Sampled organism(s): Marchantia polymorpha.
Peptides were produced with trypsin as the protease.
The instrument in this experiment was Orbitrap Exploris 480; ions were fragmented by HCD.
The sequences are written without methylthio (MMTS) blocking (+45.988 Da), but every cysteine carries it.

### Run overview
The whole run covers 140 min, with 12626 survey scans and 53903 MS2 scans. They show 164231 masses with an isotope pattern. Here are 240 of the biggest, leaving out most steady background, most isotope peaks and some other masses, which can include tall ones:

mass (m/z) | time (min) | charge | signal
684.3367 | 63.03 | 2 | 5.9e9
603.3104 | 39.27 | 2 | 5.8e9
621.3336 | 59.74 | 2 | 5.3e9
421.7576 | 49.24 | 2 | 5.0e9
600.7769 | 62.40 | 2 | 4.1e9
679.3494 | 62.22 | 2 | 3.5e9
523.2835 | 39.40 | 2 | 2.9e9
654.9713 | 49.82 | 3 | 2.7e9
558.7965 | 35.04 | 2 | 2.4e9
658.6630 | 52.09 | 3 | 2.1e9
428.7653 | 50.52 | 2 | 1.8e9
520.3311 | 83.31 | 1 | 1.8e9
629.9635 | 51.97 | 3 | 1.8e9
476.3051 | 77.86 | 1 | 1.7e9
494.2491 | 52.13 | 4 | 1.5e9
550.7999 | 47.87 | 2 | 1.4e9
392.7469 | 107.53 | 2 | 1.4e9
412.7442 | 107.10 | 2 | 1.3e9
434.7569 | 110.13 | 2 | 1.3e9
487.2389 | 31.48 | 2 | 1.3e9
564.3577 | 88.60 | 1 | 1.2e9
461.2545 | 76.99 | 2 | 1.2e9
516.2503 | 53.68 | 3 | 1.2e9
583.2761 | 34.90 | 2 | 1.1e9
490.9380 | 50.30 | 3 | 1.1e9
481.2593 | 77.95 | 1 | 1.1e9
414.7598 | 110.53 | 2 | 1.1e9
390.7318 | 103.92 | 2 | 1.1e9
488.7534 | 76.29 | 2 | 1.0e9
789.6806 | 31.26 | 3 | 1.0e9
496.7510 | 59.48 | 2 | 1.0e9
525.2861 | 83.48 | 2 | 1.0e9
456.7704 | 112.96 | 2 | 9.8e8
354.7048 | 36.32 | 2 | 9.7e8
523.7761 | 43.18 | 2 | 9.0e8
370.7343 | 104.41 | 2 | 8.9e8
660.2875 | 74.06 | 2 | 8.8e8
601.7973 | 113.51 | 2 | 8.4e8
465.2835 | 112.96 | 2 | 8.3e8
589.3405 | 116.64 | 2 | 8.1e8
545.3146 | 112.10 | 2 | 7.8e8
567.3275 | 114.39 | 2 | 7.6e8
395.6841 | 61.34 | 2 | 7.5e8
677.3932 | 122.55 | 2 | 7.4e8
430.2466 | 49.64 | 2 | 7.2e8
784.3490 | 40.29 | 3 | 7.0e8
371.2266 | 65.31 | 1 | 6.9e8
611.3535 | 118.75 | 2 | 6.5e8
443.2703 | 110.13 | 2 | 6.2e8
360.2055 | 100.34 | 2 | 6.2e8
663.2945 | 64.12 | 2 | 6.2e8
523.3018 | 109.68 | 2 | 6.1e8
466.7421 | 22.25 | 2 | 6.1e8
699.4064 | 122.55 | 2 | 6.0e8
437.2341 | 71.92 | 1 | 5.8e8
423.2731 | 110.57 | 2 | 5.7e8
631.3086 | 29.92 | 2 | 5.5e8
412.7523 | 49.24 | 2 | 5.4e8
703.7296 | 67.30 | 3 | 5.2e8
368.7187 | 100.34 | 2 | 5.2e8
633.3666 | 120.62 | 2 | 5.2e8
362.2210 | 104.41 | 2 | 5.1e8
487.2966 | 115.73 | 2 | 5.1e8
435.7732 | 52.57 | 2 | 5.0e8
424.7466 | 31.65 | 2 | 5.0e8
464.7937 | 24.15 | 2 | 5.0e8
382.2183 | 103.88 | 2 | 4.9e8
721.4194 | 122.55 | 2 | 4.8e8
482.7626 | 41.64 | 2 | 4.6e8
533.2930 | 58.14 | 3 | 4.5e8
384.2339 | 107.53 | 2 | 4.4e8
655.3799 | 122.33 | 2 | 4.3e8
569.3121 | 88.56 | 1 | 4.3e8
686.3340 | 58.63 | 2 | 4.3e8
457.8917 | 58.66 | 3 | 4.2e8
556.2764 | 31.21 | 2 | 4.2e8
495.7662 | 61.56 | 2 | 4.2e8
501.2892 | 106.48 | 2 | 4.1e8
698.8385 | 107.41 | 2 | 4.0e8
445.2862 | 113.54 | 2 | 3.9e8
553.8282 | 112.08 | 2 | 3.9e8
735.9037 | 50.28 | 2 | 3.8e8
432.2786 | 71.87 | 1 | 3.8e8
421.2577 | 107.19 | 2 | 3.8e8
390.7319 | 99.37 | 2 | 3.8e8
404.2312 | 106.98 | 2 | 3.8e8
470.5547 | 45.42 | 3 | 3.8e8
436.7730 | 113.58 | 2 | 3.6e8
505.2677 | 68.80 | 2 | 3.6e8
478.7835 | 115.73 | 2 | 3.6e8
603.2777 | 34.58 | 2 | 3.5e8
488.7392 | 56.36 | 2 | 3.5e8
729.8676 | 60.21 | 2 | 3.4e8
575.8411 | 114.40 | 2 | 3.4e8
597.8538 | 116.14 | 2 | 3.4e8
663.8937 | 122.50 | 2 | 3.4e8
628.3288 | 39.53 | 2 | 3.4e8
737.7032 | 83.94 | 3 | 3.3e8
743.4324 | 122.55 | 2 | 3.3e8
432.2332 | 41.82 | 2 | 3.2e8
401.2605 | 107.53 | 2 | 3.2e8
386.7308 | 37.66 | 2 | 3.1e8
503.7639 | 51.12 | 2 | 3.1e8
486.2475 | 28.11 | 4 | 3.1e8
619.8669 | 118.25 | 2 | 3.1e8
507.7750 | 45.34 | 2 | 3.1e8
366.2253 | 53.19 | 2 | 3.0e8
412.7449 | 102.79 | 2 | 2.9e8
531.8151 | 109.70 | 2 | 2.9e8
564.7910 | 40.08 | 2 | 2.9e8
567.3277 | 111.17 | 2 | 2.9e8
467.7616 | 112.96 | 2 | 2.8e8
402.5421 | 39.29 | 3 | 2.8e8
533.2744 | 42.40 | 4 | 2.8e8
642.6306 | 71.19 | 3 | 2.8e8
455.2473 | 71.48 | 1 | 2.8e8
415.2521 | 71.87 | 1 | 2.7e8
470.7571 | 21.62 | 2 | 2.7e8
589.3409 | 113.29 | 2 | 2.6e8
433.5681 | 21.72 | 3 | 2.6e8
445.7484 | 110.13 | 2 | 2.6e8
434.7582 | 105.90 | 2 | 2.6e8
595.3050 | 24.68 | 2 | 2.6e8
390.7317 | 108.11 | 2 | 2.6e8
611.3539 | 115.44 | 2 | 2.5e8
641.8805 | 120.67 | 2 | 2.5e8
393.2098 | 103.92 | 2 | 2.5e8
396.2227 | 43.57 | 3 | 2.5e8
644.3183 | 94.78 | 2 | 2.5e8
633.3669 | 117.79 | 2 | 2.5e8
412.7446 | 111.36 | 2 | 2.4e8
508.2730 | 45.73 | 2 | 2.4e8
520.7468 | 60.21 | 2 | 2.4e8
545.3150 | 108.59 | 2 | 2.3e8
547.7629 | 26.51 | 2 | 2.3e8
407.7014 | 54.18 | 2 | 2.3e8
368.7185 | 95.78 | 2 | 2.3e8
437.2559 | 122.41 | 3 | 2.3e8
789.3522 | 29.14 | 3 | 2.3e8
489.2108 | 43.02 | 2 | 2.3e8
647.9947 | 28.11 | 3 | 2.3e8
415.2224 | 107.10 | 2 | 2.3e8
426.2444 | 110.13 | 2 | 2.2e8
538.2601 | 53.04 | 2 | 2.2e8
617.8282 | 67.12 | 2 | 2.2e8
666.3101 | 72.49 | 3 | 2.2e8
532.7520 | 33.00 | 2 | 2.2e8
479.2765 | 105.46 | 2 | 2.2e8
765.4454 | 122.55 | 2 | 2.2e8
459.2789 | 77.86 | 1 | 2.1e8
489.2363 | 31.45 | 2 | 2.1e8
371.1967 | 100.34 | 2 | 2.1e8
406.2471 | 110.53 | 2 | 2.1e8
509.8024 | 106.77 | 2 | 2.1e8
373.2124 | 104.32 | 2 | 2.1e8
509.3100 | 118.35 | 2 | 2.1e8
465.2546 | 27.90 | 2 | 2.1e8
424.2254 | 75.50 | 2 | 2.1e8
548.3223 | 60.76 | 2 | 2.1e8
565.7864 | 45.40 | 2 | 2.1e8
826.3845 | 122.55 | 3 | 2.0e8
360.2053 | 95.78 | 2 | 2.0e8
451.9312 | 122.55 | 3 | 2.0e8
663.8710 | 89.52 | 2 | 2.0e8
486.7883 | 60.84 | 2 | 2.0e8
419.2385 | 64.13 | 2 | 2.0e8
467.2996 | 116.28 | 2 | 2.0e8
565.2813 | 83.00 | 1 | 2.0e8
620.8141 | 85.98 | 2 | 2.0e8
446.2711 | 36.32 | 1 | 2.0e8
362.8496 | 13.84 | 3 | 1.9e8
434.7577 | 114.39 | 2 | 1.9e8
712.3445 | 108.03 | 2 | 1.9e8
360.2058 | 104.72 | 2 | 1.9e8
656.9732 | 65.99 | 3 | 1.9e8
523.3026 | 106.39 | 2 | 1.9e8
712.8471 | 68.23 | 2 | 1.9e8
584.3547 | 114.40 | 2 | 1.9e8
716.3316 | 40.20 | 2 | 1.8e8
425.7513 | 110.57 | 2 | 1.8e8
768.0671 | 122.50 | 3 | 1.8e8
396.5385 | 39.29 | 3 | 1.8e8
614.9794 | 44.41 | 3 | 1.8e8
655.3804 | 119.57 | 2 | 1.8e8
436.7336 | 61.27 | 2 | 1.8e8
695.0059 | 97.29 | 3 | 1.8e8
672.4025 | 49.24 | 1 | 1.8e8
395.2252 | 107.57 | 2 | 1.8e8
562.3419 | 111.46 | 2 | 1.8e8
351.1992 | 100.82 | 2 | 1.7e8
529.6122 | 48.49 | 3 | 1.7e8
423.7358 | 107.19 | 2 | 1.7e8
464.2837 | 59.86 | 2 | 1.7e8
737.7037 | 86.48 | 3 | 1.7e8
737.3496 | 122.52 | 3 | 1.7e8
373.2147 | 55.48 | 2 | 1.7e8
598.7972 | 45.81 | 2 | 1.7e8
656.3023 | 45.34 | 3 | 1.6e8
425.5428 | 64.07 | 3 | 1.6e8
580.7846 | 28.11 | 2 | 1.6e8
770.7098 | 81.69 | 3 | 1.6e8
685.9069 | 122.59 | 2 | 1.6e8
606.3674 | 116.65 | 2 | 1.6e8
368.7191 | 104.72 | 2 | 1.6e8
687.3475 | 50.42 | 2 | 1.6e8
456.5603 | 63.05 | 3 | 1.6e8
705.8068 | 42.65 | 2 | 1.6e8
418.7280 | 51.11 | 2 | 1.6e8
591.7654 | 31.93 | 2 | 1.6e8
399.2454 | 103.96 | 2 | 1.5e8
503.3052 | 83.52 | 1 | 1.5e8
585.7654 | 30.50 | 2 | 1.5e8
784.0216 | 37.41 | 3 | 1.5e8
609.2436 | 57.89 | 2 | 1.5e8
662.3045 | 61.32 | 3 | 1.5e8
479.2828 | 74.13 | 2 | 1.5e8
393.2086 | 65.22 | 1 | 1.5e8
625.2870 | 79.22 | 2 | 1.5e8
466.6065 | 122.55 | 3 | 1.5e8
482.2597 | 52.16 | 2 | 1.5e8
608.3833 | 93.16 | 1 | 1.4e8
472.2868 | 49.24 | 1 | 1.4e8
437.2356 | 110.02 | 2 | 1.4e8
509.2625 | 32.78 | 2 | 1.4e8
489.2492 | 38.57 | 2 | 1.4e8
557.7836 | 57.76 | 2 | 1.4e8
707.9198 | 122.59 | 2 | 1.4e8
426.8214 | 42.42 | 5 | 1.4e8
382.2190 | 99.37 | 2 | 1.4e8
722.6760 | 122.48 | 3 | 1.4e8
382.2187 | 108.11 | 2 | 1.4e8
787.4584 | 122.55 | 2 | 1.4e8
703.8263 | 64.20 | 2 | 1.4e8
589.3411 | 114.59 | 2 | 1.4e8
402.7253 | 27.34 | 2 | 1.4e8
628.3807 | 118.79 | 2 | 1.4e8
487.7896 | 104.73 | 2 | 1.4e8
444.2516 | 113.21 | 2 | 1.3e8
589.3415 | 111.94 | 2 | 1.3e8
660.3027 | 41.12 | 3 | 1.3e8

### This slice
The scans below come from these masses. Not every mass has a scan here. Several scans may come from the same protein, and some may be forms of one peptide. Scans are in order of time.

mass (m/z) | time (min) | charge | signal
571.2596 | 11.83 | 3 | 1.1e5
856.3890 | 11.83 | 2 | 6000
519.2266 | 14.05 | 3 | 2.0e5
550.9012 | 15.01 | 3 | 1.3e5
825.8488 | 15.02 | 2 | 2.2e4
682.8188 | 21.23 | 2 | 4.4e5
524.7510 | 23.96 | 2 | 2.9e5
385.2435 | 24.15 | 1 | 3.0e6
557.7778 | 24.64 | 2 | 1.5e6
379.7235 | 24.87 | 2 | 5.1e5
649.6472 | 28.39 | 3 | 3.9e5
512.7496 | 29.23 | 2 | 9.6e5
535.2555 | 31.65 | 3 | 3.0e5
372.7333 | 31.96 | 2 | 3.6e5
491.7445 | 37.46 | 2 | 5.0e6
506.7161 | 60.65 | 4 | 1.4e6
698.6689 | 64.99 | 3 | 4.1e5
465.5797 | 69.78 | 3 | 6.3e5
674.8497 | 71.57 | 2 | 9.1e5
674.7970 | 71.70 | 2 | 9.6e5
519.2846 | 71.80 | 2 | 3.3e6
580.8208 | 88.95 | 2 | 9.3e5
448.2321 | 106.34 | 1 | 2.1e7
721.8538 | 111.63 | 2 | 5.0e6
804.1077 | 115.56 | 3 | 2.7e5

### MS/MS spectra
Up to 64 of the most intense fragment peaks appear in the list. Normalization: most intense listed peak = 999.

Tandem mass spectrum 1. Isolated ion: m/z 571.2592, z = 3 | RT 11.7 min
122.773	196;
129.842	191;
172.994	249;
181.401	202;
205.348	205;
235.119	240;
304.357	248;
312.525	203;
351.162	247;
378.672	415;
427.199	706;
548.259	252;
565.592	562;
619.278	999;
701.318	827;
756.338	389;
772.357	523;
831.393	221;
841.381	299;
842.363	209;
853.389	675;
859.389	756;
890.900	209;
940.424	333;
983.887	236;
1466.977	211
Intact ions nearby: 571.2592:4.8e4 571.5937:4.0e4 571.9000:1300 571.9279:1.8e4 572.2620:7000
Peak assignments: internal-PH = 235.119; b6++ = 351.162; y6++ = 378.672; y7++ = 427.199; prec-NH3+++ = 565.592; y5 = 619.278; b6 = 701.318; y6 = 756.338; b7 = 772.357; a8 = 831.393; b8-H2O = 841.381; b8-NH3 = 842.363; y7 = 853.389; b8 = 859.389; y8 = 940.424
Candidate peptides:
1. RVDSNEASPHNSNER [fairly confident, 90%]

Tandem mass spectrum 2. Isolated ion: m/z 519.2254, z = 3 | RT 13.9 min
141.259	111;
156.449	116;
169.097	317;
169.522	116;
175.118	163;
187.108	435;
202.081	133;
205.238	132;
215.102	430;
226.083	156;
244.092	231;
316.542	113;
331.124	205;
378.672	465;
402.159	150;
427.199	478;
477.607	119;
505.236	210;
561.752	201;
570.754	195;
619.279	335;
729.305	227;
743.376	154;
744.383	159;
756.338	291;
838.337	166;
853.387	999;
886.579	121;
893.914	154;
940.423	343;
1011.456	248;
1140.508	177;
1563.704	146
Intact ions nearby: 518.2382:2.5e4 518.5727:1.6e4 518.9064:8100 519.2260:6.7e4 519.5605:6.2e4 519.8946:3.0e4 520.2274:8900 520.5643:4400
Relative to scan 1, the neutral mass is about 156.10 Da lighter. Recurring here: that scan's y5, y6, y6++, y7, y7++ and y8.
Peak assignments: y1 = 175.118; a2 = 187.108; internal-SN = 202.081; b2 = 215.102; internal-NE-H2O = 226.083; internal-NE = 244.092; internal-SNE = 331.124; y6++ = 378.672; internal-SNEA = 402.159; y7++ = 427.199; y4 = 505.236; y10-H2O++ = 561.752; y10++ = 570.754; y5 = 619.279; y6 = 756.338; y7 = 853.387; y8 = 940.423; y9 = 1011.456; y10 = 1140.508
Candidate peptides:
1. VDSNEASPHNSNER [fairly confident, 90%]

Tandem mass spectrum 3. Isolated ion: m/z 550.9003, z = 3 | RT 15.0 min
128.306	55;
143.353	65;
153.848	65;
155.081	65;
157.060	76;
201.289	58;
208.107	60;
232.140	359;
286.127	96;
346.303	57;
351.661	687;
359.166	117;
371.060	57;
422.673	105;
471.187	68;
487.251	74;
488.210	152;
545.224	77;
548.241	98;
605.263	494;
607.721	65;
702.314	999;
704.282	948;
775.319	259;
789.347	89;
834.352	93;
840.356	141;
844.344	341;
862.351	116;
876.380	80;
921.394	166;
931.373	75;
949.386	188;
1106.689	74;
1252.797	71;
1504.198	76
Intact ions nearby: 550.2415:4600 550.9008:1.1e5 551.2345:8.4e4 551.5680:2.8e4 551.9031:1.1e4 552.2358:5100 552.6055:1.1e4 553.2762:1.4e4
Peak assignments: internal-PG = 155.081; y2 = 232.140; b5-H2O++ = 286.127; y7++ = 351.661; b3 = 359.166; b8-H2O++ = 422.673; b4 = 488.210; prec-NH3+++ = 545.224; y5 = 548.241; y6 = 605.263; y7 = 702.314; b6 = 704.282; b7 = 775.319; y8 = 789.347; a8 = 834.352; b8-H2O = 844.344; b8 = 862.351; y9 = 876.380; a9 = 921.394; b9-H2O = 931.373; b9 = 949.386
Candidate peptides:
1. RSDETDASSPGNSDGR [confident, 99%]

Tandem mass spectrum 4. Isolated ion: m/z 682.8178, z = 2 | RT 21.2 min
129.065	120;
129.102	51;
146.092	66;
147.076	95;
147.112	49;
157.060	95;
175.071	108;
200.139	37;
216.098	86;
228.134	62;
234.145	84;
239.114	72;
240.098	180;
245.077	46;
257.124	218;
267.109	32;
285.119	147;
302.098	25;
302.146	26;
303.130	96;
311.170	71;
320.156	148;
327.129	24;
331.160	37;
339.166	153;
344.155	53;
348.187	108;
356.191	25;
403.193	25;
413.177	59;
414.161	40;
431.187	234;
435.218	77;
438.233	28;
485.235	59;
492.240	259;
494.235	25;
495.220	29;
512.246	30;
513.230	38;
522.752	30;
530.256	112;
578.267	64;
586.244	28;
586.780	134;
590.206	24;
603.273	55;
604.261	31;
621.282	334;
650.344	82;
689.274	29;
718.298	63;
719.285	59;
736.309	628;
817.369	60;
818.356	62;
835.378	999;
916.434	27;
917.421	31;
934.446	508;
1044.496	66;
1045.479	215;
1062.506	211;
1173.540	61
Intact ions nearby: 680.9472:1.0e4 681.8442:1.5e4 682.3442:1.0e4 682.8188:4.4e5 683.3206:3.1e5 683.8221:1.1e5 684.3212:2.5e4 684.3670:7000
Peak assignments: y1-H2O = 129.102; a2 = 147.076; y1 = 147.112; b2-H2O = 157.060; b2 = 175.071; internal-QV-CO = 200.139; internal-SQ = 216.098; internal-QV = 228.134; y2 = 234.145; internal-DE = 245.077; internal-QQ = 257.124; b3-H2O = 285.119; internal-DEG = 302.098; b3 = 303.130; y3-NH3 = 331.160; internal-SQQ = 344.155; y3 = 348.187; internal-QQV = 356.191; a4 = 403.193; b4-H2O = 413.177; b4-NH3 = 414.161; b4 = 431.187; y4 = 435.218; y5 = 492.240; b5-H2O = 512.246; b5-NH3 = 513.230; y10-H2O++ = 522.752; b5 = 530.256; y11-H2O++ = 586.780; y6-H2O = 603.273; y6-NH3 = 604.261; y6 = 621.282; y7-H2O = 718.298; y7-NH3 = 719.285; y7 = 736.309; y8-H2O = 817.369; y8-NH3 = 818.356; y8 = 835.378; y9-H2O = 916.434; y9-NH3 = 917.421; y9 = 934.446; y10-H2O = 1044.496; y10-NH3 = 1045.479; y10 = 1062.506; y11-NH3 = 1173.540
Candidate peptides:
1. SSQQVVDEGSNSK [confident, 99%]

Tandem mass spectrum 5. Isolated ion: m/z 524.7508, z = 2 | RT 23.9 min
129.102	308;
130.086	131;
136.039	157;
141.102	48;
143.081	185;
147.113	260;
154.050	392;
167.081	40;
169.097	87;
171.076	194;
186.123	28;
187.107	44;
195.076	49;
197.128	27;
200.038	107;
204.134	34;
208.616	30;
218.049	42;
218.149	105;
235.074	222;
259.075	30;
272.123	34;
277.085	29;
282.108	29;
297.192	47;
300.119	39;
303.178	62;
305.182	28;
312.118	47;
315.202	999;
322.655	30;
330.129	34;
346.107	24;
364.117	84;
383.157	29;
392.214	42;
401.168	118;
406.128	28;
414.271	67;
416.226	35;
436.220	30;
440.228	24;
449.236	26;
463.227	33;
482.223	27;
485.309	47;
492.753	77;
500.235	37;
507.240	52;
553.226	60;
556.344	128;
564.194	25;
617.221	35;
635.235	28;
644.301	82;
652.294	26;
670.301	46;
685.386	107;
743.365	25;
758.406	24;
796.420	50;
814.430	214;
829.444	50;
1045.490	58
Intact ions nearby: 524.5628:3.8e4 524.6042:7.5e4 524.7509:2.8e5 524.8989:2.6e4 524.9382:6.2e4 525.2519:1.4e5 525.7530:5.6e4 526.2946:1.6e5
Peak assignments: y1-H2O = 129.102; y1-NH3 = 130.086; internal-PA-CO = 141.102; internal-AA = 143.081; y1 = 147.113; internal-PA = 169.097; b2-CH4SO = 171.076; internal-VP = 197.128; y2 = 218.149; b2 = 235.074; internal-M(+15.99)E-H2O = 259.075; internal-EAA = 272.123; internal-M(+15.99)E = 277.085; y3-H2O = 297.192; b3-CH4SO = 300.119; internal-EEA-H2O = 312.118; y3 = 315.202; internal-EEA = 330.129; b3-H2O = 346.107; b3 = 364.117; internal-EEAA = 401.168; internal-M(+15.99)EE = 406.128; y4 = 414.271; y5 = 485.309; prec-CH4SO++ = 492.753; y6 = 556.344; b5 = 564.194; b6-H2O = 617.221; b6 = 635.235; b7-CH4SO = 670.301; y7 = 685.386; y8-H2O = 796.420; y8 = 814.430
Candidate peptides:
1. SM(+15.99)EEAAVPAK [confident, 99%]

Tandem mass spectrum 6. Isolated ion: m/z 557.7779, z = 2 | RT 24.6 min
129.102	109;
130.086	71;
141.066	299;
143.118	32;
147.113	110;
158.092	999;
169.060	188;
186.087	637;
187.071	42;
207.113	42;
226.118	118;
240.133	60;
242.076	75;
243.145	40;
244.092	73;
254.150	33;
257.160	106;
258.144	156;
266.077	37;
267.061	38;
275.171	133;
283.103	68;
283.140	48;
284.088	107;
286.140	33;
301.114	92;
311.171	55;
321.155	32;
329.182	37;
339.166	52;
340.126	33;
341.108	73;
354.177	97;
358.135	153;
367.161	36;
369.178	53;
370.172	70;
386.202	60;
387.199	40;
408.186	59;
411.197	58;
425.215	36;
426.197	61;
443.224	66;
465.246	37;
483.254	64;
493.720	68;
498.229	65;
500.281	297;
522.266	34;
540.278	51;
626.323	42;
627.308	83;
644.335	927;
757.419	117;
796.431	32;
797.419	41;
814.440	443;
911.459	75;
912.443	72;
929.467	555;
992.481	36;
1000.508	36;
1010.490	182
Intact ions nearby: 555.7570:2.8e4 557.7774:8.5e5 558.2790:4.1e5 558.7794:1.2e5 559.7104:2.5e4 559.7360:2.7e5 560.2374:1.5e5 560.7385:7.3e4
Peak assignments: y1-H2O = 129.102; y1-NH3 = 130.086; y1 = 147.113; a2 = 158.092; b2-NH3 = 169.060; b2 = 186.087; internal-AD = 187.071; internal-PQ = 226.118; internal-ADG = 244.092; y2-H2O = 257.160; y2-NH3 = 258.144; y2 = 275.171; b3-H2O = 283.103; internal-GPQ = 283.140; b3-NH3 = 284.088; internal-DGL = 286.140; b3 = 301.114; b4-H2O = 340.126; b4-NH3 = 341.108; internal-PQQ = 354.177; b4 = 358.135; internal-SGPQ = 370.172; y3-NH3 = 386.202; internal-GPQQ = 411.197; y4-NH3 = 483.254; y4 = 500.281; y5-NH3 = 540.278; y6-H2O = 626.323; y6-NH3 = 627.308; y6 = 644.335; y7 = 757.419; y8-H2O = 796.431; y8-NH3 = 797.419; y8 = 814.440; y9-H2O = 911.459; y9-NH3 = 912.443; y9 = 929.467; y10 = 1000.508
Candidate peptides:
1. NADGLSGPQQK [confident, 99%]

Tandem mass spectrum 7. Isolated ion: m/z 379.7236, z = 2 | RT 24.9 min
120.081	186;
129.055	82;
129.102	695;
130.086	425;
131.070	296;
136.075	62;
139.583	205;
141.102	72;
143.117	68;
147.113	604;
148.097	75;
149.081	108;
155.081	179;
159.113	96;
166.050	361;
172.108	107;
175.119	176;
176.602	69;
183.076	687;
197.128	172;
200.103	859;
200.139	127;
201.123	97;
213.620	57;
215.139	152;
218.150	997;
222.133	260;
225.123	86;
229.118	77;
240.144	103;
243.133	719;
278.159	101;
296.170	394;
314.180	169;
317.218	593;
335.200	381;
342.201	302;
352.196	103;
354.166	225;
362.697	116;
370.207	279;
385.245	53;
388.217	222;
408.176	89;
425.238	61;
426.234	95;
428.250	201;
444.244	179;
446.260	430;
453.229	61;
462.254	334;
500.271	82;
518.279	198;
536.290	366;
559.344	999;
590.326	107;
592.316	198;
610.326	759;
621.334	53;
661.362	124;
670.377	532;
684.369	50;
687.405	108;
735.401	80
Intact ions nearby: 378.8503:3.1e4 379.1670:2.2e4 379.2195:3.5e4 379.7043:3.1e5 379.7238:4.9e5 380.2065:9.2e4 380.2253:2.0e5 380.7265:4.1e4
Peak assignments: y1-H2O = 129.102; y1-NH3 = 130.086; y1 = 147.113; a2 = 172.108; b2-NH3 = 183.076; b2 = 200.103; y2-H2O = 200.139; y2-NH3 = 201.123; internal-IE-CO = 215.139; y2 = 218.150; internal-IE-H2O = 225.123; internal-EV = 229.118; internal-IE = 243.133; y3 = 317.218; y6-H2O++ = 335.200; internal-IEV = 342.201; y4-H2O = 428.250; y4 = 446.260; y5 = 559.344; y6-NH3 = 670.377; y6 = 687.405
Candidate peptides:
1. AQIEVAK [confident, 98%]

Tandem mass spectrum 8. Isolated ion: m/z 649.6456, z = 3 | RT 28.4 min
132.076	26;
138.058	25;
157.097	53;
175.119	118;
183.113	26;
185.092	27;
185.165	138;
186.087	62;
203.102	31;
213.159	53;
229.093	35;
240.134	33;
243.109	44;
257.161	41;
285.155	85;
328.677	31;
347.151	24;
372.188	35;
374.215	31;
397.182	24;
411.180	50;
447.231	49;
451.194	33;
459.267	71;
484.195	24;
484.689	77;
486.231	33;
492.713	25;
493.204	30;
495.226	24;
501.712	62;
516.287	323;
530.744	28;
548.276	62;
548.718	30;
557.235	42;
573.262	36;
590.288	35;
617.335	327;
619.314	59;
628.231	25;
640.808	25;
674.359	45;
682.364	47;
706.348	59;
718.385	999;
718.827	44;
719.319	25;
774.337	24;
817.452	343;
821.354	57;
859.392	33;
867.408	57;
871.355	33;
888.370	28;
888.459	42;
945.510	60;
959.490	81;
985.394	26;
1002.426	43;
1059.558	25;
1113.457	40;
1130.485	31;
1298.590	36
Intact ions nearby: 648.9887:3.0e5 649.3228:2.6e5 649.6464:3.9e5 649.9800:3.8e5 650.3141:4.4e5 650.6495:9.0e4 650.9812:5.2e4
Peak assignments: b2 = 157.097; y1 = 175.119; internal-TT-H2O = 185.092; internal-GQ = 186.087; internal-TT = 203.102; internal-NN = 229.093; internal-NQ = 243.109; a3 = 257.161; b3 = 285.155; b4 = 372.188; y4 = 459.267; b5 = 486.231; y5 = 516.287; b6 = 573.262; y6 = 617.335; y7 = 718.385; b8 = 774.337; y8 = 817.452; b9-NH3 = 871.355; y9 = 945.510; b10-NH3 = 985.394; b10 = 1002.426; y10 = 1059.558; b11-NH3 = 1113.457; b11 = 1130.485
Candidate peptides:
1. VGQSNSSNNNQVTTGGQVR [confident, 99%]

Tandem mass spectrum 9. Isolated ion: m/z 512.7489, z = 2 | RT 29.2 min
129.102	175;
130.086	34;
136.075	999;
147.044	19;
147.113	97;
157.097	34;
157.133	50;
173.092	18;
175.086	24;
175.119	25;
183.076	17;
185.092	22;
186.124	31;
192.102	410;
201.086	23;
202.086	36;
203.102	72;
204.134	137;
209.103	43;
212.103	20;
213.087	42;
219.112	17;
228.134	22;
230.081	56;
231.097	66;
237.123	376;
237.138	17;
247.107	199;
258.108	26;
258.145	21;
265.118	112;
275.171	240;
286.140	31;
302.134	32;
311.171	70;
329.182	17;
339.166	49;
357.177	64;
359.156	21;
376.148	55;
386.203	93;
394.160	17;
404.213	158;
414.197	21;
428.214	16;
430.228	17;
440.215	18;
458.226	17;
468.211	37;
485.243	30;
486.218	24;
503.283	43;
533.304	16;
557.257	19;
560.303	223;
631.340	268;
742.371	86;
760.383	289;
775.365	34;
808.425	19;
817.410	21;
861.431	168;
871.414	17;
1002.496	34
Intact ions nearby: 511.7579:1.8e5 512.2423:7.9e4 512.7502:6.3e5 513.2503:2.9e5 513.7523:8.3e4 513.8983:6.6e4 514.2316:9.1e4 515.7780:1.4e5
Peak assignments: y1-H2O = 129.102; y1-NH3 = 130.086; Y immonium = 136.075; y1 = 147.113; internal-GV = 157.097; internal-EA-CO = 173.092; internal-EA-H2O = 183.076; y2-H2O = 186.124; internal-EA = 201.086; internal-TE-CO = 203.102; y2 = 204.134; internal-TE-H2O = 213.087; internal-AGV = 228.134; internal-TE = 231.097; a2 = 237.123; b2-H2O = 247.107; internal-EAG = 258.108; y3-NH3 = 258.145; b2 = 265.118; y3 = 275.171; internal-GVE = 286.140; internal-TEA = 302.134; internal-EAGV = 357.177; internal-TEAG = 359.156; b3-H2O = 376.148; y4-H2O = 386.203; b3 = 394.160; y4 = 404.213; y5 = 503.283; y6 = 560.303; y7 = 631.340; y8-H2O = 742.371; y8 = 760.383; y9 = 861.431
Candidate peptides:
1. YTEAGVEAGK [confident, 99%]

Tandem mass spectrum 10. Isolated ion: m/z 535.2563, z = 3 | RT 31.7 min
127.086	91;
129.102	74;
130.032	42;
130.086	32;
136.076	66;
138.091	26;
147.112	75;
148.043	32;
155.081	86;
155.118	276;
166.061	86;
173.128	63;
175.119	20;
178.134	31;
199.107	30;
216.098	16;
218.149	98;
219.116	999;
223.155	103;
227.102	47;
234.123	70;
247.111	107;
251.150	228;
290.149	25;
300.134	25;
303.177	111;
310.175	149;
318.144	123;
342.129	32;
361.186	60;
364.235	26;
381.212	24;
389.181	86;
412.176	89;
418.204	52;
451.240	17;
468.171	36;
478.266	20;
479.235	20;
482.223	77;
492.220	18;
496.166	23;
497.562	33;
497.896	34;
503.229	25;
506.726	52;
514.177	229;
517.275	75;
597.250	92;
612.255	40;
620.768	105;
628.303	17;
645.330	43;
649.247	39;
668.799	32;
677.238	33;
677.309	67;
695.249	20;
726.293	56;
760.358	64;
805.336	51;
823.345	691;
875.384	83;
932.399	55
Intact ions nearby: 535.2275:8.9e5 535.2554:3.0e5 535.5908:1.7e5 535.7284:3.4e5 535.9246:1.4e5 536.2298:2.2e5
Peak assignments: y1 = 175.119; a2 = 223.155; b2 = 251.150; y3 = 303.177; b3 = 364.235; y4 = 418.204; y14+++ = 497.562; y14+++ 13C = 497.896; y9++ = 506.726; y5 = 517.275; y12-NH3++ = 612.255; y12++ = 620.768; y6-NH3 = 628.303; y6 = 645.330; y13-NH3++ = 668.799; y13++ = 677.309; y7 = 760.358; y8 = 875.384
Candidate peptides:
1. LHIGGNHDDQVDAGR [confident, 99%]
Probable co-eluting peptide: M(+15.99)VPEDGDYK/2 at m/z 535.23, with y1 = 147.112; b2 = 247.111; y2 = 310.175; y4 = 482.223; y5 = 597.250; y6 = 726.293; y7 = 823.345

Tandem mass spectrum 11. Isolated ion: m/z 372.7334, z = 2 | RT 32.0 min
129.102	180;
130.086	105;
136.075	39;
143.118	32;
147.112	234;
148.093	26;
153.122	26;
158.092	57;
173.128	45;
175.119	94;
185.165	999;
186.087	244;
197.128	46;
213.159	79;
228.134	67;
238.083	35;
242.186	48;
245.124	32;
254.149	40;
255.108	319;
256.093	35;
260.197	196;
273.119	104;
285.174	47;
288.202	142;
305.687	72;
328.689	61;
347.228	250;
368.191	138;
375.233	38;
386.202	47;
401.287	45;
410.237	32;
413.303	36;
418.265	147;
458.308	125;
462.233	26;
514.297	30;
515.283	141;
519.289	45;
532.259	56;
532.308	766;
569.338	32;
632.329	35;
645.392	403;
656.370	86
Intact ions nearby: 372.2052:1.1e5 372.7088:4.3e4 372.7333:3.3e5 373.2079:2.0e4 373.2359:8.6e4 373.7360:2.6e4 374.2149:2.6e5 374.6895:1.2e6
Peak assignments: y1-H2O = 129.102; y1-NH3 = 130.086; y1 = 147.112; internal-NA-CO = 158.092; a2 = 185.165; internal-NA = 186.087; b2 = 213.159; internal-IN = 228.134; y2-H2O = 242.186; internal-NAS-H2O = 255.108; y2 = 260.197; internal-NAS = 273.119; y3 = 347.228; internal-INAS = 386.202; y4 = 418.265; y5-H2O = 514.297; y5-NH3 = 515.283; y5 = 532.308; y6 = 645.392
Candidate peptides:
1. VINASLK [confident, 98%]

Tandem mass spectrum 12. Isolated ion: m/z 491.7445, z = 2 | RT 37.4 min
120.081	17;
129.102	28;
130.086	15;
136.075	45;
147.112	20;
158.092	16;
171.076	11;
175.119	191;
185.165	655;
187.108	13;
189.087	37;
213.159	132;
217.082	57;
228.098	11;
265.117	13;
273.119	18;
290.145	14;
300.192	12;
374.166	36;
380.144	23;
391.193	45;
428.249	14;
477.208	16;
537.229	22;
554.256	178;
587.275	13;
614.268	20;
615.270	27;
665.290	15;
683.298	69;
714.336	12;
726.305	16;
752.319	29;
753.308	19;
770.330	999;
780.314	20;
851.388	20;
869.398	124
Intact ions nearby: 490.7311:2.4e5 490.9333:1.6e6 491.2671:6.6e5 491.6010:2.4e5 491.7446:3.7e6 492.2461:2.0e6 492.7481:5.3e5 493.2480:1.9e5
Peak assignments: Y immonium = 136.075; y1-NH3 = 158.092; y1 = 175.119; a2 = 185.165; internal-VS = 187.108; internal-SE-CO = 189.087; b2 = 213.159; internal-SE = 217.082; internal-YT = 265.117; y2-NH3 = 273.119; y2 = 290.145; b3 = 300.192; y3-NH3 = 374.166; internal-SEY = 380.144; y3 = 391.193; y4-NH3 = 537.229; y4 = 554.256; y5-H2O = 665.290; y5 = 683.298; y6-H2O = 752.319; y6-NH3 = 753.308; y6 = 770.330; y7-H2O = 851.388; y7 = 869.398
Candidate peptides:
1. LVSEYTDR [confident, 99%]

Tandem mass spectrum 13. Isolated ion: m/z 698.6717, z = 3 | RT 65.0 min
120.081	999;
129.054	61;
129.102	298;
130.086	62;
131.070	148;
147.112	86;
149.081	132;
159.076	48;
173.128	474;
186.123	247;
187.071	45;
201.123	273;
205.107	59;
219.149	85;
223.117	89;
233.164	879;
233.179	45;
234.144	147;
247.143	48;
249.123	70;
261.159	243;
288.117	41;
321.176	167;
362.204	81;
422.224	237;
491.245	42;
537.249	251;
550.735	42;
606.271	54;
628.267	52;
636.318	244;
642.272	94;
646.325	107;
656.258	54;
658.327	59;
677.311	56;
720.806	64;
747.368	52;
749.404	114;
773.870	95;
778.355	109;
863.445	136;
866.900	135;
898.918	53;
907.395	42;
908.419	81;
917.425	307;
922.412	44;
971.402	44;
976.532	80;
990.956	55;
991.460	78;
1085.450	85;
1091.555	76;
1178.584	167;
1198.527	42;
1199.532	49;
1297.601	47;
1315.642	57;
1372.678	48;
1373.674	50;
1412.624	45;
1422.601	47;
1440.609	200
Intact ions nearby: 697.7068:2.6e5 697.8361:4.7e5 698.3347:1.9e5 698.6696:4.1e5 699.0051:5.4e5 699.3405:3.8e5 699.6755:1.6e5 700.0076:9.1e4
Peak assignments: F immonium = 120.081; y1-H2O = 129.102; y1-NH3 = 130.086; y1 = 147.112; internal-TG = 159.076; internal-GE = 187.071; a2 = 233.164; y2 = 234.144; internal-FT = 249.123; b2 = 261.159; internal-TGE = 288.117; y3 = 321.176; b3 = 362.204; y4 = 422.224; y5 = 537.249; b11-H2O++ = 550.735; y6 = 636.318; y12++ = 658.327; y7 = 749.404; y15++ = 773.870; y8 = 863.445; y17++ = 866.900; y18-H2O++ = 908.419; y18++ = 917.425; b18-NH3++ = 922.412; y9 = 976.532; y19++ = 990.956; y19++ 13C = 991.460; y10 = 1091.555; y11 = 1178.584; y12 = 1315.642; y13 = 1372.678; y13 13C = 1373.674
Candidate peptides:
1. LFTGESSGHSDINIVDTSSK [confident, 99%]
Probable co-eluting peptide: SLVGLGKPSSDFETADESQK/3 at m/z 699.01, with b2 = 201.123; y4 = 491.245; y5 = 606.271; y6 = 677.311; y7 = 778.355; y8 = 907.395; y13 = 1440.609

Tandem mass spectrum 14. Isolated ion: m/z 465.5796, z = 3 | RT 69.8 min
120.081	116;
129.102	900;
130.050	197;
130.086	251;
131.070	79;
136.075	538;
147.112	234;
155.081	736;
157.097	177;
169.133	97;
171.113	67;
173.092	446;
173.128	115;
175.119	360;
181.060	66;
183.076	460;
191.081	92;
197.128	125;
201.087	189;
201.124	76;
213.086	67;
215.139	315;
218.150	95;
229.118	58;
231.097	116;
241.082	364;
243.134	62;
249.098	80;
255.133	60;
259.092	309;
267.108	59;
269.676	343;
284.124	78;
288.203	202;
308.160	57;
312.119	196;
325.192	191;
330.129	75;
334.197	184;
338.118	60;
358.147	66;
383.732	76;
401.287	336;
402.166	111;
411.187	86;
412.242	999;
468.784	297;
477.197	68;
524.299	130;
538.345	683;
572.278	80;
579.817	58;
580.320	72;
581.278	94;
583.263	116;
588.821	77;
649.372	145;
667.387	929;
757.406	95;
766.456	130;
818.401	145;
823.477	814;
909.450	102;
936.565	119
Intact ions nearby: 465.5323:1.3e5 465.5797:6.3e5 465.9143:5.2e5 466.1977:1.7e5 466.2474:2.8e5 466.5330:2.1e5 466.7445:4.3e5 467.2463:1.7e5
Peak assignments: internal-GV-CO = 129.102; internal-GV = 157.097; internal-IG = 171.113; a2 = 173.092; y1 = 175.119; b2-H2O = 183.076; b2 = 201.087; internal-VE-CO = 201.124; internal-EI-CO = 215.139; internal-VE = 229.118; internal-EE-CO = 231.097; internal-EE-H2O = 241.082; internal-EI = 243.134; internal-EH-H2O = 249.098; internal-EE = 259.092; internal-EH = 267.108; y4++ = 269.676; y2 = 288.203; b3-H2O = 312.119; y5-H2O++ = 325.192; b3 = 330.129; y5++ = 334.197; y6++ = 383.732; y3 = 401.287; y7++ = 412.242; y8++ = 468.784; y9-H2O++ = 524.299; y4 = 538.345; y10-H2O++ = 588.821; y5-H2O = 649.372; y5 = 667.387; y6 = 766.456; y7 = 823.477; y8 = 936.565
Candidate peptides:
1. EAEEIGVEHLLR [confident, 99%]

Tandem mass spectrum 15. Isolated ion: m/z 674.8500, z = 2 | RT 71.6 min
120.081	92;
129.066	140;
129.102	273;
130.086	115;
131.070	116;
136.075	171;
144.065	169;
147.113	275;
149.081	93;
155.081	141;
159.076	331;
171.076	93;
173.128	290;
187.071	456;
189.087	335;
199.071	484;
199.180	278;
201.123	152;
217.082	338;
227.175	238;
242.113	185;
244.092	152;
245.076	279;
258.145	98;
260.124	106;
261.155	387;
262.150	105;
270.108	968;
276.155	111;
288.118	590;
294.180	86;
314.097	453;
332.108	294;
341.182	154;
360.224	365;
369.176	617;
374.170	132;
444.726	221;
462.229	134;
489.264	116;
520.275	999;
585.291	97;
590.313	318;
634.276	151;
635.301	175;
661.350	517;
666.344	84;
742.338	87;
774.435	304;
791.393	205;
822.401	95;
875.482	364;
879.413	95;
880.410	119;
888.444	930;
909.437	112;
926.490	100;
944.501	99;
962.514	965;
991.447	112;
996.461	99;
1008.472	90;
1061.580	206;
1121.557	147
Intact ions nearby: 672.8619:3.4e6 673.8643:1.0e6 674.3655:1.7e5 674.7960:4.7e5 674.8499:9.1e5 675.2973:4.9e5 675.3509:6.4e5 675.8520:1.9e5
Peak assignments: y1-H2O = 129.102; y1-NH3 = 130.086; y1 = 147.113; a2 = 159.076; internal-ST-H2O = 171.076; internal-TV-CO = 173.128; b2 = 187.071; internal-ST = 189.087; internal-TV = 201.123; a3 = 260.124; y3 = 261.155; b3-H2O = 270.108; b3 = 288.118; y4 = 360.224; b4-H2O = 369.176; y5 = 489.264; y6 = 590.313; y7 = 661.350; prec-NH3++ = 666.344; y8 = 774.435; y9 = 875.482; y10-H2O = 944.501; y10 = 962.514; y11 = 1061.580
Candidate peptides:
1. DATVSTLATEVGGK [confident, 99%]
Probable co-eluting peptide: DTDEPGVDPFEK/2 at m/z 674.80, with b2 = 217.082; y2 = 276.155; b3 = 332.108; y4 = 520.275; y5 = 635.301; y7 = 791.393; y8 = 888.444

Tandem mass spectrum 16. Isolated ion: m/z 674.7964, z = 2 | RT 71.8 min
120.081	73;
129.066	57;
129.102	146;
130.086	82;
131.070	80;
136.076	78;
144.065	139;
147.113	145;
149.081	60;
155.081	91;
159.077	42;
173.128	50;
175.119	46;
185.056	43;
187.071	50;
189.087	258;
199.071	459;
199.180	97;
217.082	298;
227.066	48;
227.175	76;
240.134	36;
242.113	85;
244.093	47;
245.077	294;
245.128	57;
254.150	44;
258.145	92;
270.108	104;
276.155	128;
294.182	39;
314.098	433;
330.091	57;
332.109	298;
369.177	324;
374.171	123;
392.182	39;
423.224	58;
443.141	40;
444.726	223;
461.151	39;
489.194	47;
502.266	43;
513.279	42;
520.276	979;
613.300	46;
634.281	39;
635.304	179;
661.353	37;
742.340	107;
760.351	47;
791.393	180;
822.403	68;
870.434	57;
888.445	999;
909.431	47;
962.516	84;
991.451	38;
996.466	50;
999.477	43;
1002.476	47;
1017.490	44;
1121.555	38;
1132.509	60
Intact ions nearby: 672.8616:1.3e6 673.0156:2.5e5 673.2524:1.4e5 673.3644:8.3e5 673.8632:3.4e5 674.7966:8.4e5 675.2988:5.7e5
Peak assignments: F immonium = 120.081; y1-H2O = 129.102; y1-NH3 = 130.086; y1 = 147.113; internal-PG = 155.081; a2 = 189.087; b2-H2O = 199.071; b2 = 217.082; internal-DE-H2O = 227.066; internal-DE = 245.077; internal-PF = 245.128; internal-PGV = 254.150; y2-H2O = 258.145; y2 = 276.155; b3-H2O = 314.098; b3 = 332.109; internal-PGVD = 369.177; internal-PFE = 374.171; y3 = 423.224; b4-H2O = 443.141; y8++ = 444.726; b4 = 461.151; internal-DPFE = 489.194; y4-H2O = 502.266; y4 = 520.276; internal-PGVDPF = 613.300; y5 = 635.304; y7 = 791.393; y8-H2O = 870.434; y8 = 888.445; y9-H2O = 999.477; y9 = 1017.490; y10 = 1132.509
Candidate peptides:
1. DTDEPGVDPFEK [confident, 99%]

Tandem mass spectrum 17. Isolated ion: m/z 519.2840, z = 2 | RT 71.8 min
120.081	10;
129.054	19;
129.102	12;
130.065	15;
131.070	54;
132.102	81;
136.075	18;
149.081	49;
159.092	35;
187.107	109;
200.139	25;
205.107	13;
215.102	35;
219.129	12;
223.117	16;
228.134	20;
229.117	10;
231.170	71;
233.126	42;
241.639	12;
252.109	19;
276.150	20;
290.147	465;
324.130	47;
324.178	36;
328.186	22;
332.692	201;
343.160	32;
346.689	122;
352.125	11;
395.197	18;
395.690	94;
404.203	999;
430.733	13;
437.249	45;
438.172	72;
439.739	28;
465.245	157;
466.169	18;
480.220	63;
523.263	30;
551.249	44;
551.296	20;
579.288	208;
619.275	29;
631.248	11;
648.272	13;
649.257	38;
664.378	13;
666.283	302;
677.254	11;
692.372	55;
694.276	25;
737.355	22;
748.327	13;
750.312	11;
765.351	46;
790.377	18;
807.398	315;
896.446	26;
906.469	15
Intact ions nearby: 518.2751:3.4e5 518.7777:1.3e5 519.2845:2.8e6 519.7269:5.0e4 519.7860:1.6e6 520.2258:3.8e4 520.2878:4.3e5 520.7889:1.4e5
Peak assignments: none made
Candidate peptides: no peptide assigned

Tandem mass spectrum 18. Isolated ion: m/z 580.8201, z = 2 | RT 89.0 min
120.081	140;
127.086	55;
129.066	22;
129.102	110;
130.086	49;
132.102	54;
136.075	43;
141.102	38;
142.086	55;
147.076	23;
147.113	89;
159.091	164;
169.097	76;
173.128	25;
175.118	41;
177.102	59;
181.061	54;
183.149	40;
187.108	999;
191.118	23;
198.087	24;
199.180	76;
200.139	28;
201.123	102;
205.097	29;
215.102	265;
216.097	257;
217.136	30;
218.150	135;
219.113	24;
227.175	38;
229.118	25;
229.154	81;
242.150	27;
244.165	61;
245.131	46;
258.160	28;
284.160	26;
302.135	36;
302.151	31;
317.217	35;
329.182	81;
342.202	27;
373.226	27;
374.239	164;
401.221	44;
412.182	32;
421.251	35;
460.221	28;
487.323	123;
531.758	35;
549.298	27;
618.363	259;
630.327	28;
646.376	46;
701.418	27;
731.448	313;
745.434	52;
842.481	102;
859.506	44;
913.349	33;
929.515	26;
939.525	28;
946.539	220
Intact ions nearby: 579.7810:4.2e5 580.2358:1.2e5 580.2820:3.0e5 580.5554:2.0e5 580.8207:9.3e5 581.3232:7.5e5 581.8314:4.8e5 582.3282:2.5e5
Peak assignments: y1-H2O = 129.102; y1-NH3 = 130.086; y1 = 147.113; a2 = 187.108; internal-SQ-H2O = 198.087; y2-H2O = 200.139; y2-NH3 = 201.123; b2 = 215.102; internal-SQ = 216.097; internal-IM-CO = 217.136; y2 = 218.150; internal-QI = 242.150; y5++ = 244.165; internal-IM = 245.131; b3 = 302.135; internal-MLG = 302.151; y3 = 317.217; internal-SQI = 329.182; y4 = 374.239; internal-MLGV = 401.221; b4-H2O = 412.182; internal-SQIM = 460.221; y5 = 487.323; y6 = 618.363; y7 = 731.448; y8-NH3 = 842.481; y8 = 859.506; y9-NH3 = 929.515; y9 = 946.539
Candidate peptides:
1. DVSQIMLGVAK [confident, 99%]

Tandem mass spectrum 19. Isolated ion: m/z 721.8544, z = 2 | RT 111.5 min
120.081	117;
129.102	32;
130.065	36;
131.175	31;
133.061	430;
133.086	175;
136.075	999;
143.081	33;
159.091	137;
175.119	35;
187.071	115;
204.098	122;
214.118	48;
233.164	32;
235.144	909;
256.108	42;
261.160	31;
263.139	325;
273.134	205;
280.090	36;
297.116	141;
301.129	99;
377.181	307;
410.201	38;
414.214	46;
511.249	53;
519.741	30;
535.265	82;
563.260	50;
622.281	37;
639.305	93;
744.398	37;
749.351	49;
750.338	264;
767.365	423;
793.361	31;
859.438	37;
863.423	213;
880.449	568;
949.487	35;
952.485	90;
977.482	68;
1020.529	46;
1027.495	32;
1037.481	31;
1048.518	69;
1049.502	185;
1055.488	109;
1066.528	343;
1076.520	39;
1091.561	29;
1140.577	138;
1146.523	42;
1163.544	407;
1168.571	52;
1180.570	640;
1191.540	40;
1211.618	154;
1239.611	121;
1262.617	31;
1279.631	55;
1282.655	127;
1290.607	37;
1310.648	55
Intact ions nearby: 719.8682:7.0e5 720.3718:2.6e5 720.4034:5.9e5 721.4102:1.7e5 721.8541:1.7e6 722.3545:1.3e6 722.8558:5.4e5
Peak assignments: none made
Candidate peptides: unassigned

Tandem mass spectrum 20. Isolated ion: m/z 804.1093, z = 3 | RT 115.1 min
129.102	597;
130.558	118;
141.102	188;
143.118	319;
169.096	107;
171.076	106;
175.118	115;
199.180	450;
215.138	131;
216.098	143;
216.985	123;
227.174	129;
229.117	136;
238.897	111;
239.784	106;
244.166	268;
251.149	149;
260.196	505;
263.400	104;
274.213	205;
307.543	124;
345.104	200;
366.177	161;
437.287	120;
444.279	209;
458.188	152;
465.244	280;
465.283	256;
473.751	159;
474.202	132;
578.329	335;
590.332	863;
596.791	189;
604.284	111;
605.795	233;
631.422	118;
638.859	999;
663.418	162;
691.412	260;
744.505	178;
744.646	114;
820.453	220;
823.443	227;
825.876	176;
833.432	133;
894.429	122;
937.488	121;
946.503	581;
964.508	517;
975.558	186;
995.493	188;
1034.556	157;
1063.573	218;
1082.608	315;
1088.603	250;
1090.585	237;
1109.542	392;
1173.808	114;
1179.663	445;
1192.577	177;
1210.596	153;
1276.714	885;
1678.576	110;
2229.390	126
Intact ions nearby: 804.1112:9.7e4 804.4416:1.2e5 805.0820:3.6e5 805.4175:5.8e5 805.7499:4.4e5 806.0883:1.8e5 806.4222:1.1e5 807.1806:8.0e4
Peak assignments: y1-H2O = 129.102; internal-AP-CO = 141.102; internal-AP = 169.096; internal-LL-CO = 199.180; internal-LL = 227.174; internal-DL = 229.117; y2 = 244.166; b2 = 251.149; b3 = 366.177; y4 = 444.279; b4 = 465.244; b9-H2O++ = 473.751; b5 = 578.329; y11++ = 590.332; y12++ = 638.859; a6 = 663.418; b6 = 691.412; b7 = 820.453; b9-H2O = 946.503; b9 = 964.508; b10 = 1063.573; y10 = 1082.608; y11 = 1179.663; y12 = 1276.714
Candidate peptides:
1. LHDVLLESGVAPPPDLLAEISPK [confident, 99%]

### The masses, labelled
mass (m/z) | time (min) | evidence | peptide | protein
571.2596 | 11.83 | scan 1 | RVDSNEASPHNSNER | non-specific serine/threonine protein kinase (A0A2R6WL05)
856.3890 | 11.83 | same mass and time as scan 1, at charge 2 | RVDSNEASPHNSNER | non-specific serine/threonine protein kinase (A0A2R6WL05)
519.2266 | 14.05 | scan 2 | VDSNEASPHNSNER | non-specific serine/threonine protein kinase (A0A2R6WL05)
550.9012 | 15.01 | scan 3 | RSDETDASSPGNSDGR | non-specific serine/threonine protein kinase (A0A2R6WL05)
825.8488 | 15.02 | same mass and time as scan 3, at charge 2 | RSDETDASSPGNSDGR | non-specific serine/threonine protein kinase (A0A2R6WL05)
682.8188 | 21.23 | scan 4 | SSQQVVDEGSNSK | non-specific serine/threonine protein kinase (A0A2R6WL05)
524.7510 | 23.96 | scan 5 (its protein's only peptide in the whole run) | SM(+15.99)EEAAVPAK | Uncharacterized protein (A0A176WS24) (rests on one peptide)
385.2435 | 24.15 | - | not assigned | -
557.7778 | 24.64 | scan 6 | NADGLSGPQQK | non-specific serine/threonine protein kinase (A0A2R6WL05)
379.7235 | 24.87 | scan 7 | AQIEVAK | non-specific serine/threonine protein kinase (A0A2R6WL05)
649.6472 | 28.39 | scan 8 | VGQSNSSNNNQVTTGGQVR | non-specific serine/threonine protein kinase (A0A2R6WL05)
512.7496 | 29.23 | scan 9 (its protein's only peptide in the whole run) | YTEAGVEAGK | Uncharacterized protein (A0A176WFB2) (rests on one peptide)
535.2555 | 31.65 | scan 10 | LHIGGNHDDQVDAGR | non-specific serine/threonine protein kinase (A0A2R6WL05)
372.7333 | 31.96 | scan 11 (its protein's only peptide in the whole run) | VINASLK | NPH3 domain-containing protein (A0A176VVR2) (rests on one peptide)
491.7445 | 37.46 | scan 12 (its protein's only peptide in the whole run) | LVSEYTDR | Uncharacterized protein (A0AAF6BZ56) (rests on one peptide)
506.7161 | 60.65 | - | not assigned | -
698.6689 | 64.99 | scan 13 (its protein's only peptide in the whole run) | LFTGESSGHSDINIVDTSSK | Cas1p 10 TM acyl transferase domain-containing protein (A0AAF6B958) (rests on one peptide)
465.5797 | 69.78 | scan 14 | EAEEIGVEHLLR | MPN domain-containing protein (A0A176VQB3)
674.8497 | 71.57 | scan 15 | DATVSTLATEVGGK | MPN domain-containing protein (A0A176VQB3)
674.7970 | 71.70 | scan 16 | DTDEPGVDPFEK | Ribosome biogenesis regulatory protein (A0A176VYR5)
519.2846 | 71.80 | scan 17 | not assigned | -
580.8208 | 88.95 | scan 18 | DVSQIMLGVAK | non-specific serine/threonine protein kinase (A0A2R6WL05)
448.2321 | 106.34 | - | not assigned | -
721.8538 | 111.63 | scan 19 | not assigned | -
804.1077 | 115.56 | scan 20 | LHDVLLESGVAPPPDLLAEISPK | non-specific serine/threonine protein kinase (A0A2R6WL05)

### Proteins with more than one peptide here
- Scans 1, 2, 3, 4, 6, 7, 8, 10, 18 and 20: 10 peptides of non-specific serine/threonine protein kinase (MARPO_0079s0050, A0A2R6WL05). These scans cover residues 8-22, 87-105, 182-188, 539-549, 558-580, 623-635, 745-759, 806-821 and 847-857 of its 1180 residues.
- Scans 14 and 15: 2 peptides of MPN domain-containing protein (AXG93_2930s1010, A0A176VQB3). These scans cover residues 174-185 and 189-202 of its 313 residues.